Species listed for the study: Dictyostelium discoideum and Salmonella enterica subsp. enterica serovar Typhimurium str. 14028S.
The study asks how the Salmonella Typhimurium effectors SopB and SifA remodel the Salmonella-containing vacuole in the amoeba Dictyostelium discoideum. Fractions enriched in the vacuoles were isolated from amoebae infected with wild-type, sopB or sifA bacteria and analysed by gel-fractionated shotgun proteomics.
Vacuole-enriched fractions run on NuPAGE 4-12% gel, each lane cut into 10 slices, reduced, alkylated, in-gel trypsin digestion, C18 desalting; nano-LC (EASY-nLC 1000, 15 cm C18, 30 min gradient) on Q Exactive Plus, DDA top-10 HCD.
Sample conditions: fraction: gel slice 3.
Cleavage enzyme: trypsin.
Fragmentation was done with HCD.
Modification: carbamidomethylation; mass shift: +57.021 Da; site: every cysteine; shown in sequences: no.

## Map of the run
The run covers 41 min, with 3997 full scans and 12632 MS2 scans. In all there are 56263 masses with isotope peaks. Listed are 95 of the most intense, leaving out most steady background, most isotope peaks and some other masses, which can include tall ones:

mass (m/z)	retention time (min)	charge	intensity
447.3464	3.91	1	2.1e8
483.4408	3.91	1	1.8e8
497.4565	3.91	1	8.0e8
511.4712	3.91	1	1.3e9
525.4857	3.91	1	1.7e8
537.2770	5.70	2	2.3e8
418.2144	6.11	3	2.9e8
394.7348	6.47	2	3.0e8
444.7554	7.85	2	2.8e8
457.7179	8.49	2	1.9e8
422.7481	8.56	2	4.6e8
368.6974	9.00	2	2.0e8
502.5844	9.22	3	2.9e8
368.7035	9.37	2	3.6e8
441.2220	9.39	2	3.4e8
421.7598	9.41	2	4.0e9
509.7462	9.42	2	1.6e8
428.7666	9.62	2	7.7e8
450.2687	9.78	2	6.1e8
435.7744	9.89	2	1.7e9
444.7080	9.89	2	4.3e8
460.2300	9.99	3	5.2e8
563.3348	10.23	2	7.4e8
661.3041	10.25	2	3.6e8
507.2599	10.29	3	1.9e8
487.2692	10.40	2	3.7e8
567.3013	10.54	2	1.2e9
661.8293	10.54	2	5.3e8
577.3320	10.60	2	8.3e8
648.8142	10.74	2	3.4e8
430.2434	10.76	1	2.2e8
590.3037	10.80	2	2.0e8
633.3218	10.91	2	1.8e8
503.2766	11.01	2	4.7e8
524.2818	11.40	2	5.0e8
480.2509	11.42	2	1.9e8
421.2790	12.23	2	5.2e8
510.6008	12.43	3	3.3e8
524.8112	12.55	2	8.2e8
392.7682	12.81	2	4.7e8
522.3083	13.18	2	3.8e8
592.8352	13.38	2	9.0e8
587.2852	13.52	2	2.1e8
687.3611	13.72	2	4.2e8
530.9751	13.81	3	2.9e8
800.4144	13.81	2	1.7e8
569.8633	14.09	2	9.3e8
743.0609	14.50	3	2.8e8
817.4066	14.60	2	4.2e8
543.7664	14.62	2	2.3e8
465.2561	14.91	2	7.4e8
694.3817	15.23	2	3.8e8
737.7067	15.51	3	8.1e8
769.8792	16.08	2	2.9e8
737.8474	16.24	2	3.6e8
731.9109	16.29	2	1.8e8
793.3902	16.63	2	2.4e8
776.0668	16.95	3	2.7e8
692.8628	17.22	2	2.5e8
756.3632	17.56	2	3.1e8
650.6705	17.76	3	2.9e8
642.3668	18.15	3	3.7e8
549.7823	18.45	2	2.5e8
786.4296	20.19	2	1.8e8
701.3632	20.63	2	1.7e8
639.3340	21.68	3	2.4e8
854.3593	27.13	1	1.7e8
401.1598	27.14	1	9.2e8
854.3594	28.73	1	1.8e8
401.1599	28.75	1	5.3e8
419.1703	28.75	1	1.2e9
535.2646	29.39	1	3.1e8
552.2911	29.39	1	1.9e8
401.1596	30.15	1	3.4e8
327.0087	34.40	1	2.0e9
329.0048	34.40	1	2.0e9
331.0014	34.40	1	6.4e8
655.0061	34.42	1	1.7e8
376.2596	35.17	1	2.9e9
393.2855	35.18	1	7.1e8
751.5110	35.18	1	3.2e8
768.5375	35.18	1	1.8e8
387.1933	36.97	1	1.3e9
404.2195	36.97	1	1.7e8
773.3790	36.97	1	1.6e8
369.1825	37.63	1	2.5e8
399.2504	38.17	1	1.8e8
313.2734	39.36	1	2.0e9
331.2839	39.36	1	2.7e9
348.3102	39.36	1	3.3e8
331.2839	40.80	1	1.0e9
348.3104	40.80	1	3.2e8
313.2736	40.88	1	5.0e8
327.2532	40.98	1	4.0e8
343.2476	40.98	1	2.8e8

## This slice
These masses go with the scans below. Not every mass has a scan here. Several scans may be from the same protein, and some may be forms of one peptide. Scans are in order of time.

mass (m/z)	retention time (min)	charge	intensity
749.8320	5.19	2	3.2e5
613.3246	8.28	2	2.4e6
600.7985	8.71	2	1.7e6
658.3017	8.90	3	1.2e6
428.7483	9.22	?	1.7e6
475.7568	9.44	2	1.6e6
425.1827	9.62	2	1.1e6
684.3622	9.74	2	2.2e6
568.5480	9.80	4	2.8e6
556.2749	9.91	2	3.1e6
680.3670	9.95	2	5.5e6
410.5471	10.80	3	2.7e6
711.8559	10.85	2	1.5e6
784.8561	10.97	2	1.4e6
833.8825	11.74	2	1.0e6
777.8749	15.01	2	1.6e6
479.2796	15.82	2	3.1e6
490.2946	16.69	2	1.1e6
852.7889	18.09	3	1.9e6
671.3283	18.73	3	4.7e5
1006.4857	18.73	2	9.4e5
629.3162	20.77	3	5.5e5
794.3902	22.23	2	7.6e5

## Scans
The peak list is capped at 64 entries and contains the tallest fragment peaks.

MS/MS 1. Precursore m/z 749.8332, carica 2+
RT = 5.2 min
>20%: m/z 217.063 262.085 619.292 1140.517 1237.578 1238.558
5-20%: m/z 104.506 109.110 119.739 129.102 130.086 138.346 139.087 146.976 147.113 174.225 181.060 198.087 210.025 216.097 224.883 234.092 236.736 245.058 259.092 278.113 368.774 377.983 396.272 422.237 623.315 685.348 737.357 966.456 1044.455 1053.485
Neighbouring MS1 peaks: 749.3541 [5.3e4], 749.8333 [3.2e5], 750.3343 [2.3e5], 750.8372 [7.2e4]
Fragment matches:
ion	m/z
y1 +K	147.11
y3 +FQ	422.24
y5 +SN	623.32
y6 +N	737.36
y8 +TQ	966.46
y9 +S	1053.49
y10 +S	1140.52
y11 +P	1237.58
y11 2+	619.29
b2 +M[Oxidation]N	262.09
y1-H2O	129.10
y1-NH3	130.09
b2-CH4SO	198.09
b2-NH3	245.06
a2	234.09
Possible sequences:
1. M[Oxidation]NPSSTQNSNFQK: 99%
Protein: Uncharacterized protein (DDB_G0270256, Q55C26)

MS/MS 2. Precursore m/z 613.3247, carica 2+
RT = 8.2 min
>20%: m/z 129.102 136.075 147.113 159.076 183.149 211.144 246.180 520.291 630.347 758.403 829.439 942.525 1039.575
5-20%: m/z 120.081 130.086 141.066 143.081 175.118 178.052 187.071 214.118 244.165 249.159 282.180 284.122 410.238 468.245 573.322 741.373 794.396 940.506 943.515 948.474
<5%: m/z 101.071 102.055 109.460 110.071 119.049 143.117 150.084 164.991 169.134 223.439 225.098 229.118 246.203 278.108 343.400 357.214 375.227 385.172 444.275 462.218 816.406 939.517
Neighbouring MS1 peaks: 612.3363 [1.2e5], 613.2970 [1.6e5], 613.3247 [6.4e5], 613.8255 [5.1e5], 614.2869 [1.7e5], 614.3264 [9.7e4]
Fragment matches:
ion	m/z
y1 +K	147.11
y2 +V	246.18
y3 +E	375.23
y5 +PT	573.32
y6 +G	630.35
y7 +Q	758.40
y8 +A	829.44
y9 +L	942.53
y10 +P	1039.58
y10 2+	520.29
b2 +GE	187.07
b3 +P	284.12
b5 +LA	468.25
y1-H2O	129.10
y1-NH3	130.09
y3-H2O	357.21
y7-NH3	741.37
a2	159.08
int(PL-CO)	183.15
int(PL)	211.14
int(EV)	229.12
int(PLA)	282.18
int(GPTE)	385.17
int(PLAQ)	410.24
imm(Q)	101.07
imm(E)	102.06
Possible sequences:
1. GEPLAQGPTEVK: 99%
Protein: Gelation factor (abpC, P13466)

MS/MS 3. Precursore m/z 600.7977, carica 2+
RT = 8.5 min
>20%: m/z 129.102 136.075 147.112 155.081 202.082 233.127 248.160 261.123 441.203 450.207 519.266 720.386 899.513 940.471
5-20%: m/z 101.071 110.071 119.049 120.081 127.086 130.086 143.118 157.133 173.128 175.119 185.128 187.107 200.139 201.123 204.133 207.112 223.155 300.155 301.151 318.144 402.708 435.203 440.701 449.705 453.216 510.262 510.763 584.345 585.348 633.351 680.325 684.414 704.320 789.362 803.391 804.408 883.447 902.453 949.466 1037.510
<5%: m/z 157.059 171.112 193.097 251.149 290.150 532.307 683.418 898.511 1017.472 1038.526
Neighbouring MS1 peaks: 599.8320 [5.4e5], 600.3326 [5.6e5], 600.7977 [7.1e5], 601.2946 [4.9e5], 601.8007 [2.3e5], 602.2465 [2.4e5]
Fragment matches:
ion	m/z
y1 +K	147.11
y2 +T	248.16
y5 +QGV	532.31
y6 +T	633.35
y7 +S	720.39
y8 +Y	883.45
y9 +G	940.47
y10 2+ +P	519.27
b2 +YP	261.12
b3 +G	318.14
y1-H2O	129.10
y1-NH3	130.09
y10-H2O 2+	510.26
a2	233.13
a3	290.15
int(PG-CO)	127.09
int(PG)	155.08
int(VT-CO)	173.13
int(VT)	201.12
imm(Q)	101.07
imm(Y)	136.08
y10-H2O 2+ 13C	510.76
Possible sequences:
1. YPGYSTQGVTK: 99%
Protein: Maltase (gaa, Q55D50)
Further peaks fit a co-eluting peptide: SNVSQVAIQPR, 2+, precursor 599.83. Ions: y1 175.12, b2 202.08, b3 301.15, y5 584.35, y6 683.42, y8 898.51

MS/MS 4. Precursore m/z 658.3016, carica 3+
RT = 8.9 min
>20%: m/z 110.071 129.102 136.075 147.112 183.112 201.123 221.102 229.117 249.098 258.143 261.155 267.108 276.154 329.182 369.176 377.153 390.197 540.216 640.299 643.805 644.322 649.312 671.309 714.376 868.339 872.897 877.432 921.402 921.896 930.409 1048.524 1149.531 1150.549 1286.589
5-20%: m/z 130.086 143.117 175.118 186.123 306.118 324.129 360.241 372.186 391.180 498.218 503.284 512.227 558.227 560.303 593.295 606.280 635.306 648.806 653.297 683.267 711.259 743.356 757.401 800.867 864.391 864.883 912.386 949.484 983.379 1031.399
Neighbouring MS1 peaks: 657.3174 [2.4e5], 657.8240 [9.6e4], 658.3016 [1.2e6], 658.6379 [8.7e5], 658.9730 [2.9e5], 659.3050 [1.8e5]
Fragment matches:
ion	m/z
y1 +K	147.11
y3 +GG	261.16
y4 +E	390.20
y5 +L	503.28
y6 +G	560.30
y7 2+ +P	329.18
y8 +G	714.38
y9 +Y	877.43
y13 2+	643.81
y15 2+ +AQ	743.36
y16 2+ +D	800.87
y18 2+ +GS	872.90
y19 2+ +D	930.41
b2 +ID	229.12
y1-H2O	129.10
y1-NH3	130.09
y2-H2O	186.12
y4-H2O	372.19
y18-NH3 2+	864.39
y19-H2O 2+	921.40
y19-NH3 2+	921.90
b11-NH3 2+	540.22
a2	201.12
a3	258.14
imm(H)	110.07
imm(Y)	136.08
Possible sequences:
1. IDGSDAQHSNAYGPGLEGGK: 99%
Protein: Gelation factor (abpC, P13466)

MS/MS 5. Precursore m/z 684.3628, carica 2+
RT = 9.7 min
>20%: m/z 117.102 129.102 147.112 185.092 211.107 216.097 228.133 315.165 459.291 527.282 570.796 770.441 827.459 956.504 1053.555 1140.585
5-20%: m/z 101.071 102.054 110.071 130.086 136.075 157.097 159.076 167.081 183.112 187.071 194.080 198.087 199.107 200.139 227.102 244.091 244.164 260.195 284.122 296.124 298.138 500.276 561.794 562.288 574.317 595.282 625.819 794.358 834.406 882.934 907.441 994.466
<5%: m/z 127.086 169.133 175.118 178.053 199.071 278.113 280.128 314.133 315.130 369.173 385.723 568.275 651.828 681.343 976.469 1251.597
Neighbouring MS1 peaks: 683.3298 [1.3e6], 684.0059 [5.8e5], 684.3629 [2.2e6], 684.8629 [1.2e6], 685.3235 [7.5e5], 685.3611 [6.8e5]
Fragment matches:
ion	m/z
y1 +K	147.11
y2 +I	260.20
y4 +AQ	459.29
y5 +D	574.32
y7 +PV	770.44
y7 2+	385.72
y8 +G	827.46
y9 +E	956.50
y10 +P	1053.56
y10 2+	527.28
y11 +S	1140.59
y11 2+	570.80
b2 +VQ	228.13
b3 +S	315.17
y1-H2O	129.10
y1-NH3	130.09
y11-H2O 2+	561.79
y11-NH3 2+	562.29
y12-H2O 2+	625.82
b2-NH3	211.11
b3-NH3	298.14
a2	200.14
int(SP-CO)	157.10
int(EG-CO)	159.08
int(SP-H2O)	167.08
int(SP)	185.09
int(EG)	187.07
int(QS-H2O)	198.09
int(PE-CO)	199.11
int(QS)	216.10
int(PE)	227.10
int(PEG)	284.12
int(SPE-H2O)	296.12
int(SPE)	314.13
int(DAQ)	315.13
int(GPVD)	369.17
imm(Q)	101.07
imm(E)	102.05
Possible sequences:
1. VQSPEGPVDAQIK: 99%
Protein: Gelation factor (abpC, P13466)

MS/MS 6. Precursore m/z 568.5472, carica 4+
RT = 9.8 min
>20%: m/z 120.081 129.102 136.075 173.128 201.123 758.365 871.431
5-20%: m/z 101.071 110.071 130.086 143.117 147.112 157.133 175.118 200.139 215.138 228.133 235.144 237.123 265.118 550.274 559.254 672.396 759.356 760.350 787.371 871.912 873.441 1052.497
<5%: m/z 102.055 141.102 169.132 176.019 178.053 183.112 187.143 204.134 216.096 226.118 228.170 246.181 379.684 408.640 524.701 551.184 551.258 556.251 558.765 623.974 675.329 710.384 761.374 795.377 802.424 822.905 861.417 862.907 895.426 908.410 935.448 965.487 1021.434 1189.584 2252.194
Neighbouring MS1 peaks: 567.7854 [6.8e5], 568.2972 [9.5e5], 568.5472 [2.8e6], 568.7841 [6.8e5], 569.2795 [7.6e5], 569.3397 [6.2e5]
Fragment matches:
ion	m/z
y1 +K	147.11
y2 +V	246.18
y8	802.42
y9 +Y	965.49
y11 +HS	1189.58
y15 2+	787.37
y16 2+ +A	822.91
y17 2+ +P	871.43
y18 3+ +K	623.97
b2 +TV	201.12
y1-H2O	129.10
y1-NH3	130.09
y2-H2O	228.17
y17-NH3 2+	862.91
b2-H2O	183.11
b15-H2O 2+	761.37
a2	173.13
imm(E)	102.06
imm(H)	110.07
imm(Y)	136.08
Possible sequences:
1. TVTVKPAPSAEHSYAEGEGLVK via the M+1 peak: 90%
Protein: Gelation factor (abpC, P13466)

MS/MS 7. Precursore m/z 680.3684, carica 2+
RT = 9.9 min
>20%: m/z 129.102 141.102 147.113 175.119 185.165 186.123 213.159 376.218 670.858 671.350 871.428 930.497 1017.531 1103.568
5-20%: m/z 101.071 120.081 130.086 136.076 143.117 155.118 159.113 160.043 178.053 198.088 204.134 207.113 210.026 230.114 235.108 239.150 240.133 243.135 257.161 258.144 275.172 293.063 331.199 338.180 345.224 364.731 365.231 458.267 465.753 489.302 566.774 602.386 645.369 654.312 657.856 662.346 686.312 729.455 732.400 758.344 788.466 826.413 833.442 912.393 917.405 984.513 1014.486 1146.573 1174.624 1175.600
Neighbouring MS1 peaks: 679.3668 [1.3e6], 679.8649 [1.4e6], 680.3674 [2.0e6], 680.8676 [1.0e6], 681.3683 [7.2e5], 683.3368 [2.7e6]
Fragment matches:
ion	m/z
y1 +R	175.12
y5	645.37
y6 +S	732.40
y7 +T	833.44
y8 +P	930.50
y8 2+	465.75
y9 +S	1017.53
y10 +E	1146.57
b2 +VL	213.16
a2	185.17
prec-H2O 2+	670.86
prec-NH3 2+	671.35
imm(Q)	101.07
Possible sequences:
1. VLESPTSTLQQR via the M+1 peak: 99%
Protein: Armadillo-like helical domain-containing protein (DDB_G0273101, Q556T7)

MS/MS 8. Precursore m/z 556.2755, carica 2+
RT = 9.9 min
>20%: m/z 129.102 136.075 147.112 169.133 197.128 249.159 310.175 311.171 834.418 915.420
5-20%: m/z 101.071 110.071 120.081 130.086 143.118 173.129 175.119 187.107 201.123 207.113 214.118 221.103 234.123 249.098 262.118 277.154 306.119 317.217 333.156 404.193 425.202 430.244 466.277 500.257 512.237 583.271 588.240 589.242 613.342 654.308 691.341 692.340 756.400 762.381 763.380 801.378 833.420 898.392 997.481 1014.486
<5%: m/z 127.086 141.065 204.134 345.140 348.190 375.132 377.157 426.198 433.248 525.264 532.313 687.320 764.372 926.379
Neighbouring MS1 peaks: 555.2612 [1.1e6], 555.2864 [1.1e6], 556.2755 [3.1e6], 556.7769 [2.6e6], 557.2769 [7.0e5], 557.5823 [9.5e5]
Fragment matches:
ion	m/z
y1 +K	147.11
y2 +Y	310.18
y3 +D	425.20
y4 +S	512.24
y5 +A	583.27
y6 +A	654.31
y7 +F	801.38
y8 +N	915.42
y9 +V	1014.49
b2 +PV	197.13
b3 +N	311.17
y1-H2O	129.10
y1-NH3	130.09
y8-NH3	898.39
a2	169.13
int(VN)	214.12
int(NF-CO)	234.12
int(NF)	262.12
int(NFA)	333.16
int(AASD)	345.14
int(NFAA)	404.19
imm(F)	120.08
imm(Y)	136.08
Possible sequences:
1. PVNFAASDYK: 99%
Protein: Maltase (gaa, Q55D50)

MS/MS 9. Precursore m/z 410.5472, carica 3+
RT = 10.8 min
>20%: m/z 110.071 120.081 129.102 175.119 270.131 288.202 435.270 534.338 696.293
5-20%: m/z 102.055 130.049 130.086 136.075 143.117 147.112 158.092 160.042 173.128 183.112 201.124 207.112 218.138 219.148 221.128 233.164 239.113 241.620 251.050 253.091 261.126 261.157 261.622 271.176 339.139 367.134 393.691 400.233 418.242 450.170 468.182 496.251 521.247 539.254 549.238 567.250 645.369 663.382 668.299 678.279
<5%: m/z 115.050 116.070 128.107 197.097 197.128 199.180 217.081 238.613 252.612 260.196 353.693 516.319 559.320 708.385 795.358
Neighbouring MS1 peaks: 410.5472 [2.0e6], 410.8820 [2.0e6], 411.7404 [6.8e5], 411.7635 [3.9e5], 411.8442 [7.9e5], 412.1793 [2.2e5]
Fragment matches:
ion	m/z
y1 +R	175.12
y2 +L	288.20
y3 +F	435.27
y3 2+	218.14
y4 +V	534.34
y5 +E	663.38
b2 +GG	115.05
b4 +DH	367.13
b5 +T	468.18
b6 +V	567.25
b7 +E	696.29
b8 +V	795.36
y1-NH3	158.09
y2-NH3	271.18
y3-NH3	418.24
y5-H2O	645.37
b5-H2O	450.17
b6-H2O	549.24
b7-H2O	678.28
a4	339.14
a6	539.25
a7	668.30
int(TV-CO)	173.13
int(TV-H2O)	183.11
int(TV)	201.12
int(FL-CO)	233.16
int(HT)	239.11
int(DH)	253.09
int(FL)	261.16
imm(E)	102.06
imm(H)	110.07
imm(F)	120.08
Possible sequences:
1. GGDHTVEVFLR: 99%
Protein: Gelation factor (abpC, P13466)

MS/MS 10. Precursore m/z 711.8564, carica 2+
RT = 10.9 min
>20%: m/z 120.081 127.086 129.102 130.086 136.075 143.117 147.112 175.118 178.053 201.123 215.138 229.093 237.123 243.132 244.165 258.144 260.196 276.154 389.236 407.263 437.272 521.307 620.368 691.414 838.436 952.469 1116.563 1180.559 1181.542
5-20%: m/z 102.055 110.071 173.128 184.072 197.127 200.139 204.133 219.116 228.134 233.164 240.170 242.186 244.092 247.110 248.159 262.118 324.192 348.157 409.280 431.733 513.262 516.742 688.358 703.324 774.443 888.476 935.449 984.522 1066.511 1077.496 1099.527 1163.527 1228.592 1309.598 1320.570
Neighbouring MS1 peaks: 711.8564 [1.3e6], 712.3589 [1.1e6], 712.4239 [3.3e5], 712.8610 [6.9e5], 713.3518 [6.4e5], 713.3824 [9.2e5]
Fragment matches:
ion	m/z
y1 +K	147.11
y2 +I	260.20
y3 +F	407.26
y4 +N	521.31
y5 +V	620.37
y6 +A	691.41
y7 +M[Oxidation]	838.44
y8 +N	952.47
y9 +N	1066.51
y10 +N	1180.56
y11 +E	1309.60
b2 +IE	243.13
b10	1163.53
y1-H2O	129.10
y1-NH3	130.09
y2-H2O	242.19
y7-CH4SO	774.44
y8-NH3	935.45
a2	215.14
int(NN)	229.09
int(EN)	244.09
int(NF)	262.12
imm(E)	102.06
imm(F)	120.08
Possible sequences:
1. IENNNM[Oxidation]AVNFIK: 99%
Protein: Gelation factor (abpC, P13466)

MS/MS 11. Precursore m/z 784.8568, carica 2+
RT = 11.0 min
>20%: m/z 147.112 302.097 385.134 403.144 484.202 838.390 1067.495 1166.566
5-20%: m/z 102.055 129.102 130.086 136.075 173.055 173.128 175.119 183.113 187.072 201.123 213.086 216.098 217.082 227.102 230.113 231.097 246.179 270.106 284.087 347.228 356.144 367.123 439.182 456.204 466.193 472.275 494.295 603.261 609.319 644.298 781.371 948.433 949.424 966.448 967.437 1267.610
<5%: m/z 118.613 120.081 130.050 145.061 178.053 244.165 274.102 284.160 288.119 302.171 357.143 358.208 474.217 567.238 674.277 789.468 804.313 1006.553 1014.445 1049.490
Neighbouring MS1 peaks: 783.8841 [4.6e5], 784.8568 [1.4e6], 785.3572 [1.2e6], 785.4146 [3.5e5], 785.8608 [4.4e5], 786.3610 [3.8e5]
Fragment matches:
ion	m/z
y1 +K	147.11
y2 +V	246.18
y3 +T	347.23
y4 +F	494.30
y5 +D	609.32
y7 +GD	781.37
y8 +G	838.39
y9 +Q	966.45
y10 +T	1067.50
y11 +V	1166.57
y12 +T	1267.61
b2 +DG	173.06
b3 +E	302.10
b4 +T	403.14
b6 +VT	603.26
y1-H2O	129.10
y1-NH3	130.09
y9-H2O	948.43
y9-NH3	949.42
y10-H2O	1049.49
b3-H2O	284.09
b4-H2O	385.13
b5-H2O	484.20
a2	145.06
a3	274.10
int(TV-CO)	173.13
int(TV-H2O)	183.11
int(GE)	187.07
int(TV)	201.12
int(ET-H2O)	213.09
int(TQ)	230.11
int(ET)	231.10
int(GET-H2O)	270.11
int(TVT-H2O)	284.16
int(GET)	288.12
int(TVT)	302.17
imm(E)	102.06
imm(F)	120.08
Possible sequences:
1. DGETVTQGGDDFTVK: 99%
Protein: Gelation factor (abpC, P13466)

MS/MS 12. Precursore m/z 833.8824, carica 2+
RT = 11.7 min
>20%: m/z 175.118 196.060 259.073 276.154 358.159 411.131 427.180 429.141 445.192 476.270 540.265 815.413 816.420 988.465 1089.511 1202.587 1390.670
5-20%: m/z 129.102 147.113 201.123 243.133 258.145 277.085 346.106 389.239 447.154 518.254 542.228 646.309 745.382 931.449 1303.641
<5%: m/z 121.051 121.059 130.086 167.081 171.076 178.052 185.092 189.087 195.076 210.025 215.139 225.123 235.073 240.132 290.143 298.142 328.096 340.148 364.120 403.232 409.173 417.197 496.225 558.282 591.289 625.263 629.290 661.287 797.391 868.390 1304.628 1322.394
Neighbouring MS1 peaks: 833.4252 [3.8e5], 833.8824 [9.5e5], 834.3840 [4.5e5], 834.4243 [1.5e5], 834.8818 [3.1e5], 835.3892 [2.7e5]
Fragment matches:
ion	m/z
y1 +R	175.12
y2 +D	290.14
y3 +I	403.23
y4 +D	518.25
y5 +Q	646.31
y6 +V	745.38
y7 +A	816.42
y8 +D	931.45
y9 +G	988.47
y10 +T	1089.51
y11 +L	1202.59
y12 +T	1303.64
y13 +S	1390.67
b2 +EM[Oxidation]	277.09
b3 +S	364.12
y5-NH3	629.29
b2-H2O	259.07
b3-H2O	346.11
b4-H2O	447.15
b6-H2O	661.29
int(ST-H2O)	171.08
int(ST)	189.09
int(TL)	215.14
int(M[Oxidation]S)	235.07
Possible sequences:
1. EM[Oxidation]STLTGDAVQDIDR: 99%
Protein: Gelation factor (abpC, P13466)

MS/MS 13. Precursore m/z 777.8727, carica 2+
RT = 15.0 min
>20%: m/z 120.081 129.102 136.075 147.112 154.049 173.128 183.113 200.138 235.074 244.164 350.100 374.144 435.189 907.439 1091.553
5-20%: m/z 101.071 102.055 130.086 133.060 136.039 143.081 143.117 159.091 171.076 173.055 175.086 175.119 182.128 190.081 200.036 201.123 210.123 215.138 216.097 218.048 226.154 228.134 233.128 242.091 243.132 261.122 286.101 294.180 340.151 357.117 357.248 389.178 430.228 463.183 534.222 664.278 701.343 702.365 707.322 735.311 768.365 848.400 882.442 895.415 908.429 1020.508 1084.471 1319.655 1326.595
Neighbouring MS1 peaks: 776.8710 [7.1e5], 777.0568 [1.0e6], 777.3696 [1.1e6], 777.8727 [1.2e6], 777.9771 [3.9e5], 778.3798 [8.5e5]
Fragment matches:
ion	m/z
y1 +K	147.11
y2 +P	244.16
y3 +I	357.25
y7	907.44
y8 +L	1020.51
y9 +A	1091.55
y11 +DI	1319.66
b2 +SM[Oxidation]	235.07
b3 +D	350.10
b4 +I	463.18
b5 +A	534.22
y1-H2O	129.10
y1-NH3	130.09
y2-H2O	226.15
b2-CH4SO	171.08
b3-CH4SO	286.10
a4	435.19
prec-H2O 2+	768.37
imm(E)	102.06
imm(Y)	136.08
Possible sequences:
1. SM[Oxidation]DIALEEYEIPK via the M+1 peak: 99%
Protein: Gelation factor (abpC, P13466)

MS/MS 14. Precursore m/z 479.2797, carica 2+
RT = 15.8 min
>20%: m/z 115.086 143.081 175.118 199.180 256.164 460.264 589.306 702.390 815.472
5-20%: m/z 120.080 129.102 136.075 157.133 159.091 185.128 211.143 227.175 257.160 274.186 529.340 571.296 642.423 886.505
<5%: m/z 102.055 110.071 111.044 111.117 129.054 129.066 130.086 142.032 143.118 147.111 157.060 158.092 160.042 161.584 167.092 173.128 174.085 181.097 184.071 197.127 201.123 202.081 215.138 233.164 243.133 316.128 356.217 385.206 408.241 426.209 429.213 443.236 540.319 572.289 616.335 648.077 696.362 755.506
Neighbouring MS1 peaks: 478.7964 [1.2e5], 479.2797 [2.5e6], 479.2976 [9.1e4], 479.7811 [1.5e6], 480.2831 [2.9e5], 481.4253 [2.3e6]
Fragment matches:
ion	m/z
y1 +R	175.12
y2 +V	274.19
y3 +W	460.26
y4 +E	589.31
y5 +L	702.39
y6 +L	815.47
y6 2+	408.24
y7 +A	886.51
b2 +AA	143.08
b3 +L	256.16
y1-NH3	158.09
y2-NH3	257.16
y3-NH3	443.24
y4-H2O	571.30
a2	115.09
int(AL-CO)	157.13
int(AL)	185.13
int(LL-CO)	199.18
int(LE-CO)	215.14
int(LL)	227.18
int(LE)	243.13
int(EW)	316.13
int(LLE)	356.22
int(LEW)	429.21
imm(E)	102.06
imm(W)	159.09
Possible sequences:
1. AALLEWVR: 99%
Protein: Gelation factor (abpC, P13466)

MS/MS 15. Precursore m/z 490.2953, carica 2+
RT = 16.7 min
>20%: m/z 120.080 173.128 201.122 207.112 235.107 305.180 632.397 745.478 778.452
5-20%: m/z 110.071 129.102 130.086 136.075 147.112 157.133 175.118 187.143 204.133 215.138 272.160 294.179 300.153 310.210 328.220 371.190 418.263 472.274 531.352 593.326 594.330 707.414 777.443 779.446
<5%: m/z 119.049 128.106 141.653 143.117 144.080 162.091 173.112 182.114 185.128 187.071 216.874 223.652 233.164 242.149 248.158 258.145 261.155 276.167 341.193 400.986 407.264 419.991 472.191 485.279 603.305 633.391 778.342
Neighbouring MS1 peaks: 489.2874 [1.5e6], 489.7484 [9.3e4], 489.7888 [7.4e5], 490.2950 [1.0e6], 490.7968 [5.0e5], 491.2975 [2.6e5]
Fragment matches:
ion	m/z
y1 +K	147.11
y2 +G	204.13
y3 +T	305.18
y4 +I	418.26
y5 +I	531.35
y6 +T	632.40
y7 +I	745.48
b2 +SF	235.11
y1-H2O	129.10
y1-NH3	130.09
y4-NH3 2+	201.12
a2	207.11
int(IT-CO)	187.14
int(IT)	215.14
int(ITG)	272.16
int(ITI-H2O)	310.21
int(ITI)	328.22
imm(F)	120.08
Possible sequences:
1. SFITIITGK: 99%
Protein: RBR-type E3 ubiquitin transferase (cnrK, Q54DM8)

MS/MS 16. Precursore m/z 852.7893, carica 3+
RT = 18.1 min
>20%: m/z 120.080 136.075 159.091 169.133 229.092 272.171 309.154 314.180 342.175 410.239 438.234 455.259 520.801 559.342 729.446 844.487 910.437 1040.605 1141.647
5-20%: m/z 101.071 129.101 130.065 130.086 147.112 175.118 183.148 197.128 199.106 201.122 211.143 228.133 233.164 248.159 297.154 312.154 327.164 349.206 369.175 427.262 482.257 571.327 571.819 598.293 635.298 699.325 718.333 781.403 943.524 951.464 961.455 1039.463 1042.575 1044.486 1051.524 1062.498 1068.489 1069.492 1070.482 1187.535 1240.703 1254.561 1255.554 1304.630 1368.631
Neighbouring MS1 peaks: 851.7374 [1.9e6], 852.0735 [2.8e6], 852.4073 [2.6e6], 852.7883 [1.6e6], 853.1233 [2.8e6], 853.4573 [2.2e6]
Fragment matches:
ion	m/z
y1 +K	147.11
y2 +T	248.16
y3 +T	349.21
y5 +PI	559.34
y7 +GI	729.45
y10 2+ +PVD	520.80
y11 +T	1141.65
y11 2+	571.33
y12 +V	1240.70
b3 +GGN	229.09
b4 +I	342.18
b5 +I	455.26
y1-H2O	129.10
y1-NH3	130.09
b5-NH3	438.23
a4	314.18
a5	427.26
int(PV-CO)	169.13
int(IP-CO)	183.15
int(PV)	197.13
int(PT)	199.11
int(VT)	201.12
int(IP)	211.14
int(NI)	228.13
int(PTQ-H2O)	309.15
int(PVD)	312.15
int(PTQ)	327.16
int(PVDG)	369.18
int(PVDGI)	482.26
int(PTSSYV)	635.30
imm(Q)	101.07
imm(Y)	136.08
Possible sequences:
1. GGNIIPTQPTSSYVTPVDGIPITTK: 99%
Protein: Maltase (gaa, Q55D50)

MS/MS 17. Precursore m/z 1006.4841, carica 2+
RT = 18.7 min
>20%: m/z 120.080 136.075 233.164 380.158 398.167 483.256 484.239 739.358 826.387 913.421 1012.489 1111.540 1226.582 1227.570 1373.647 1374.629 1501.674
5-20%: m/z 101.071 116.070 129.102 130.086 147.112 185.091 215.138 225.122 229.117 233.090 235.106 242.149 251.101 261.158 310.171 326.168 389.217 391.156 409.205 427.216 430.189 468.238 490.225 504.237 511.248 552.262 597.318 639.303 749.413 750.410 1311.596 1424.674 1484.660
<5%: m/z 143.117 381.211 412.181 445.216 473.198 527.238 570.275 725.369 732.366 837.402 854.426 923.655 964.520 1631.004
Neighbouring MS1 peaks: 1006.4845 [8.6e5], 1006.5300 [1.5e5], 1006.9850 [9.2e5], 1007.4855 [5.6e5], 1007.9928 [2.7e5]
Fragment matches:
ion	m/z
y1 +K	147.11
y2 +Y	310.17
y3 +A	381.21
y4 +S	468.24
y7 +PSS	739.36
y8 +S	826.39
y9 +S	913.42
y10 +V	1012.49
y11 +V	1111.54
y12 +D	1226.58
y13 +F	1373.65
b2 +YS	251.10
b3 +F	398.17
b4 +I	511.25
b5 +Q	639.30
y1-H2O	129.10
y1-NH3	130.09
y14-NH3	1484.66
b2-H2O	233.09
b3-H2O	380.16
a4	483.26
int(SP)	185.09
int(FI-CO)	233.16
int(SF)	235.11
int(IQ)	242.15
int(FI)	261.16
int(FIQ)	389.22
int(QFD)	391.16
int(PSSSA)	430.19
int(QFDV)	490.23
imm(Q)	101.07
imm(F)	120.08
imm(Y)	136.08
Possible sequences:
1. YSFIQFDVVSSPSSSAYK: 99%
Protein: Maltase (gaa, Q55D50)

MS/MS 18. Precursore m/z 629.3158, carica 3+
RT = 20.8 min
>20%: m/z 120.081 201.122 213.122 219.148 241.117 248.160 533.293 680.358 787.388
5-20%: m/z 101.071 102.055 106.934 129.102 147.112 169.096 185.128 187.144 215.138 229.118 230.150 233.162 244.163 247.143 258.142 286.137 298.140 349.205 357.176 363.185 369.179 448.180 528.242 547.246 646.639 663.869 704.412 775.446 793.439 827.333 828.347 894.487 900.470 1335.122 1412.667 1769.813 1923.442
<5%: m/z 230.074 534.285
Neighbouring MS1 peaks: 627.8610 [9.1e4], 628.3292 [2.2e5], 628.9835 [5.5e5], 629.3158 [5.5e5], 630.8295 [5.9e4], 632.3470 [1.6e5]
Fragment matches:
ion	m/z
y1 +K	147.11
y2 +T	248.16
y3 +D	363.19
y5 +AV	533.29
y6 +F	680.36
y7 +I	793.44
y8 +T	894.49
b2 +VF	247.14
b5 +DNA	547.25
y1-H2O	129.10
y2-H2O	230.15
y5-H2O 2+	258.14
a2	219.15
int(AP)	169.10
int(TI-CO)	187.14
int(TI)	215.14
int(DN)	230.07
int(AVD)	286.14
int(PAE)	298.14
int(FDNA)	448.18
imm(E)	102.06
imm(F)	120.08
Possible sequences:
1. VFDNAPAEFTIFAVDTK via the M+1 peak: 98%
Protein: Gelation factor (abpC, P13466)

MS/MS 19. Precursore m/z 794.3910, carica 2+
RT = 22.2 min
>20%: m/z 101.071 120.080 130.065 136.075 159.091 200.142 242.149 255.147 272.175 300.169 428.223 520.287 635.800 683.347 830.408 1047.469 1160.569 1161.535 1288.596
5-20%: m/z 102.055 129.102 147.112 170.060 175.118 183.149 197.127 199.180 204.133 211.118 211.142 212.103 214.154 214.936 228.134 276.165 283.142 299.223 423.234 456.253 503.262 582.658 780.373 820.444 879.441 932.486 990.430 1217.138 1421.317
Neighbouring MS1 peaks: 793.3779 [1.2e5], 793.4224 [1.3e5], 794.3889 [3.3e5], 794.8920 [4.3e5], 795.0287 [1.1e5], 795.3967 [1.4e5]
Fragment matches:
ion	m/z
y1 +R	175.12
y2 +T	276.17
y3 +F	423.23
y4 +P	520.29
y5 +Y	683.35
y6 +F	830.41
y7 +C	990.43
y8 +G	1047.47
y9 +L	1160.57
y10 +Q	1288.60
b2 +WL	300.17
b3 +Q	428.22
y4-NH3	503.26
y10-H2O 2+	635.80
a2	272.18
int(LQ-CO)	214.15
int(LQ)	242.15
imm(Q)	101.07
imm(F)	120.08
imm(Y)	136.08
imm(W)	159.09
Possible sequences:
1. WLQLGCFYPFTR: 99%
Protein: Maltase (gaa, Q55D50)

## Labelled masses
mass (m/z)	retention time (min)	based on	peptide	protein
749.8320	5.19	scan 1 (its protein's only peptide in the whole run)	M[Oxidation]NPSSTQNSNFQK	Uncharacterized protein (Q55C26) (rests on one peptide)
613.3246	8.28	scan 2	GEPLAQGPTEVK	abpC
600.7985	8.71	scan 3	YPGYSTQGVTK	gaa
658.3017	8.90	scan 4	IDGSDAQHSNAYGPGLEGGK	abpC
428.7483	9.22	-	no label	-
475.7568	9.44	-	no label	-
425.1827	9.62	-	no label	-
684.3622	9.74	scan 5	VQSPEGPVDAQIK	abpC
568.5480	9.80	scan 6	TVTVKPAPSAEHSYAEGEGLVK via the M+1 peak	abpC
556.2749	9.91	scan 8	PVNFAASDYK	gaa
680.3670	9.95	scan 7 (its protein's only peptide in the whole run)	VLESPTSTLQQR via the M+1 peak	Armadillo-like helical domain-containing protein (Q556T7) (rests on one peptide)
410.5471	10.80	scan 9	GGDHTVEVFLR	abpC
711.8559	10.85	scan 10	IENNNM[Oxidation]AVNFIK	abpC
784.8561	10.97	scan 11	DGETVTQGGDDFTVK	abpC
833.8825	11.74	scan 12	EM[Oxidation]STLTGDAVQDIDR	abpC
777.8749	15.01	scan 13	SM[Oxidation]DIALEEYEIPK via the M+1 peak	abpC
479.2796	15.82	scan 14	AALLEWVR	abpC
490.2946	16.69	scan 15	SFITIITGK	cnrK
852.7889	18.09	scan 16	GGNIIPTQPTSSYVTPVDGIPITTK	gaa
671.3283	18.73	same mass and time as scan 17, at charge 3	YSFIQFDVVSSPSSSAYK	gaa
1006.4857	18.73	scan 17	YSFIQFDVVSSPSSSAYK	gaa
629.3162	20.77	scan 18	VFDNAPAEFTIFAVDTK via the M+1 peak	abpC
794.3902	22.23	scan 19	WLQLGCFYPFTR	gaa

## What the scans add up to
- Scans 2, 4, 5, 6, 9, 10, 11, 12, 13, 14 and 18: 11 peptides of Gelation factor (abpC, P13466). These scans cover residues 72-83, 129-136, 172-199, 346-365, 380-407, 423-445 and 642-680 of its 857 residues.
- Scans 3, 8, 16, 17 and 19: 5 peptides of Maltase (gaa, Q55D50). These scans cover residues 29-39, 324-333, 575-586, 717-741 and 780-797 of its 867 residues.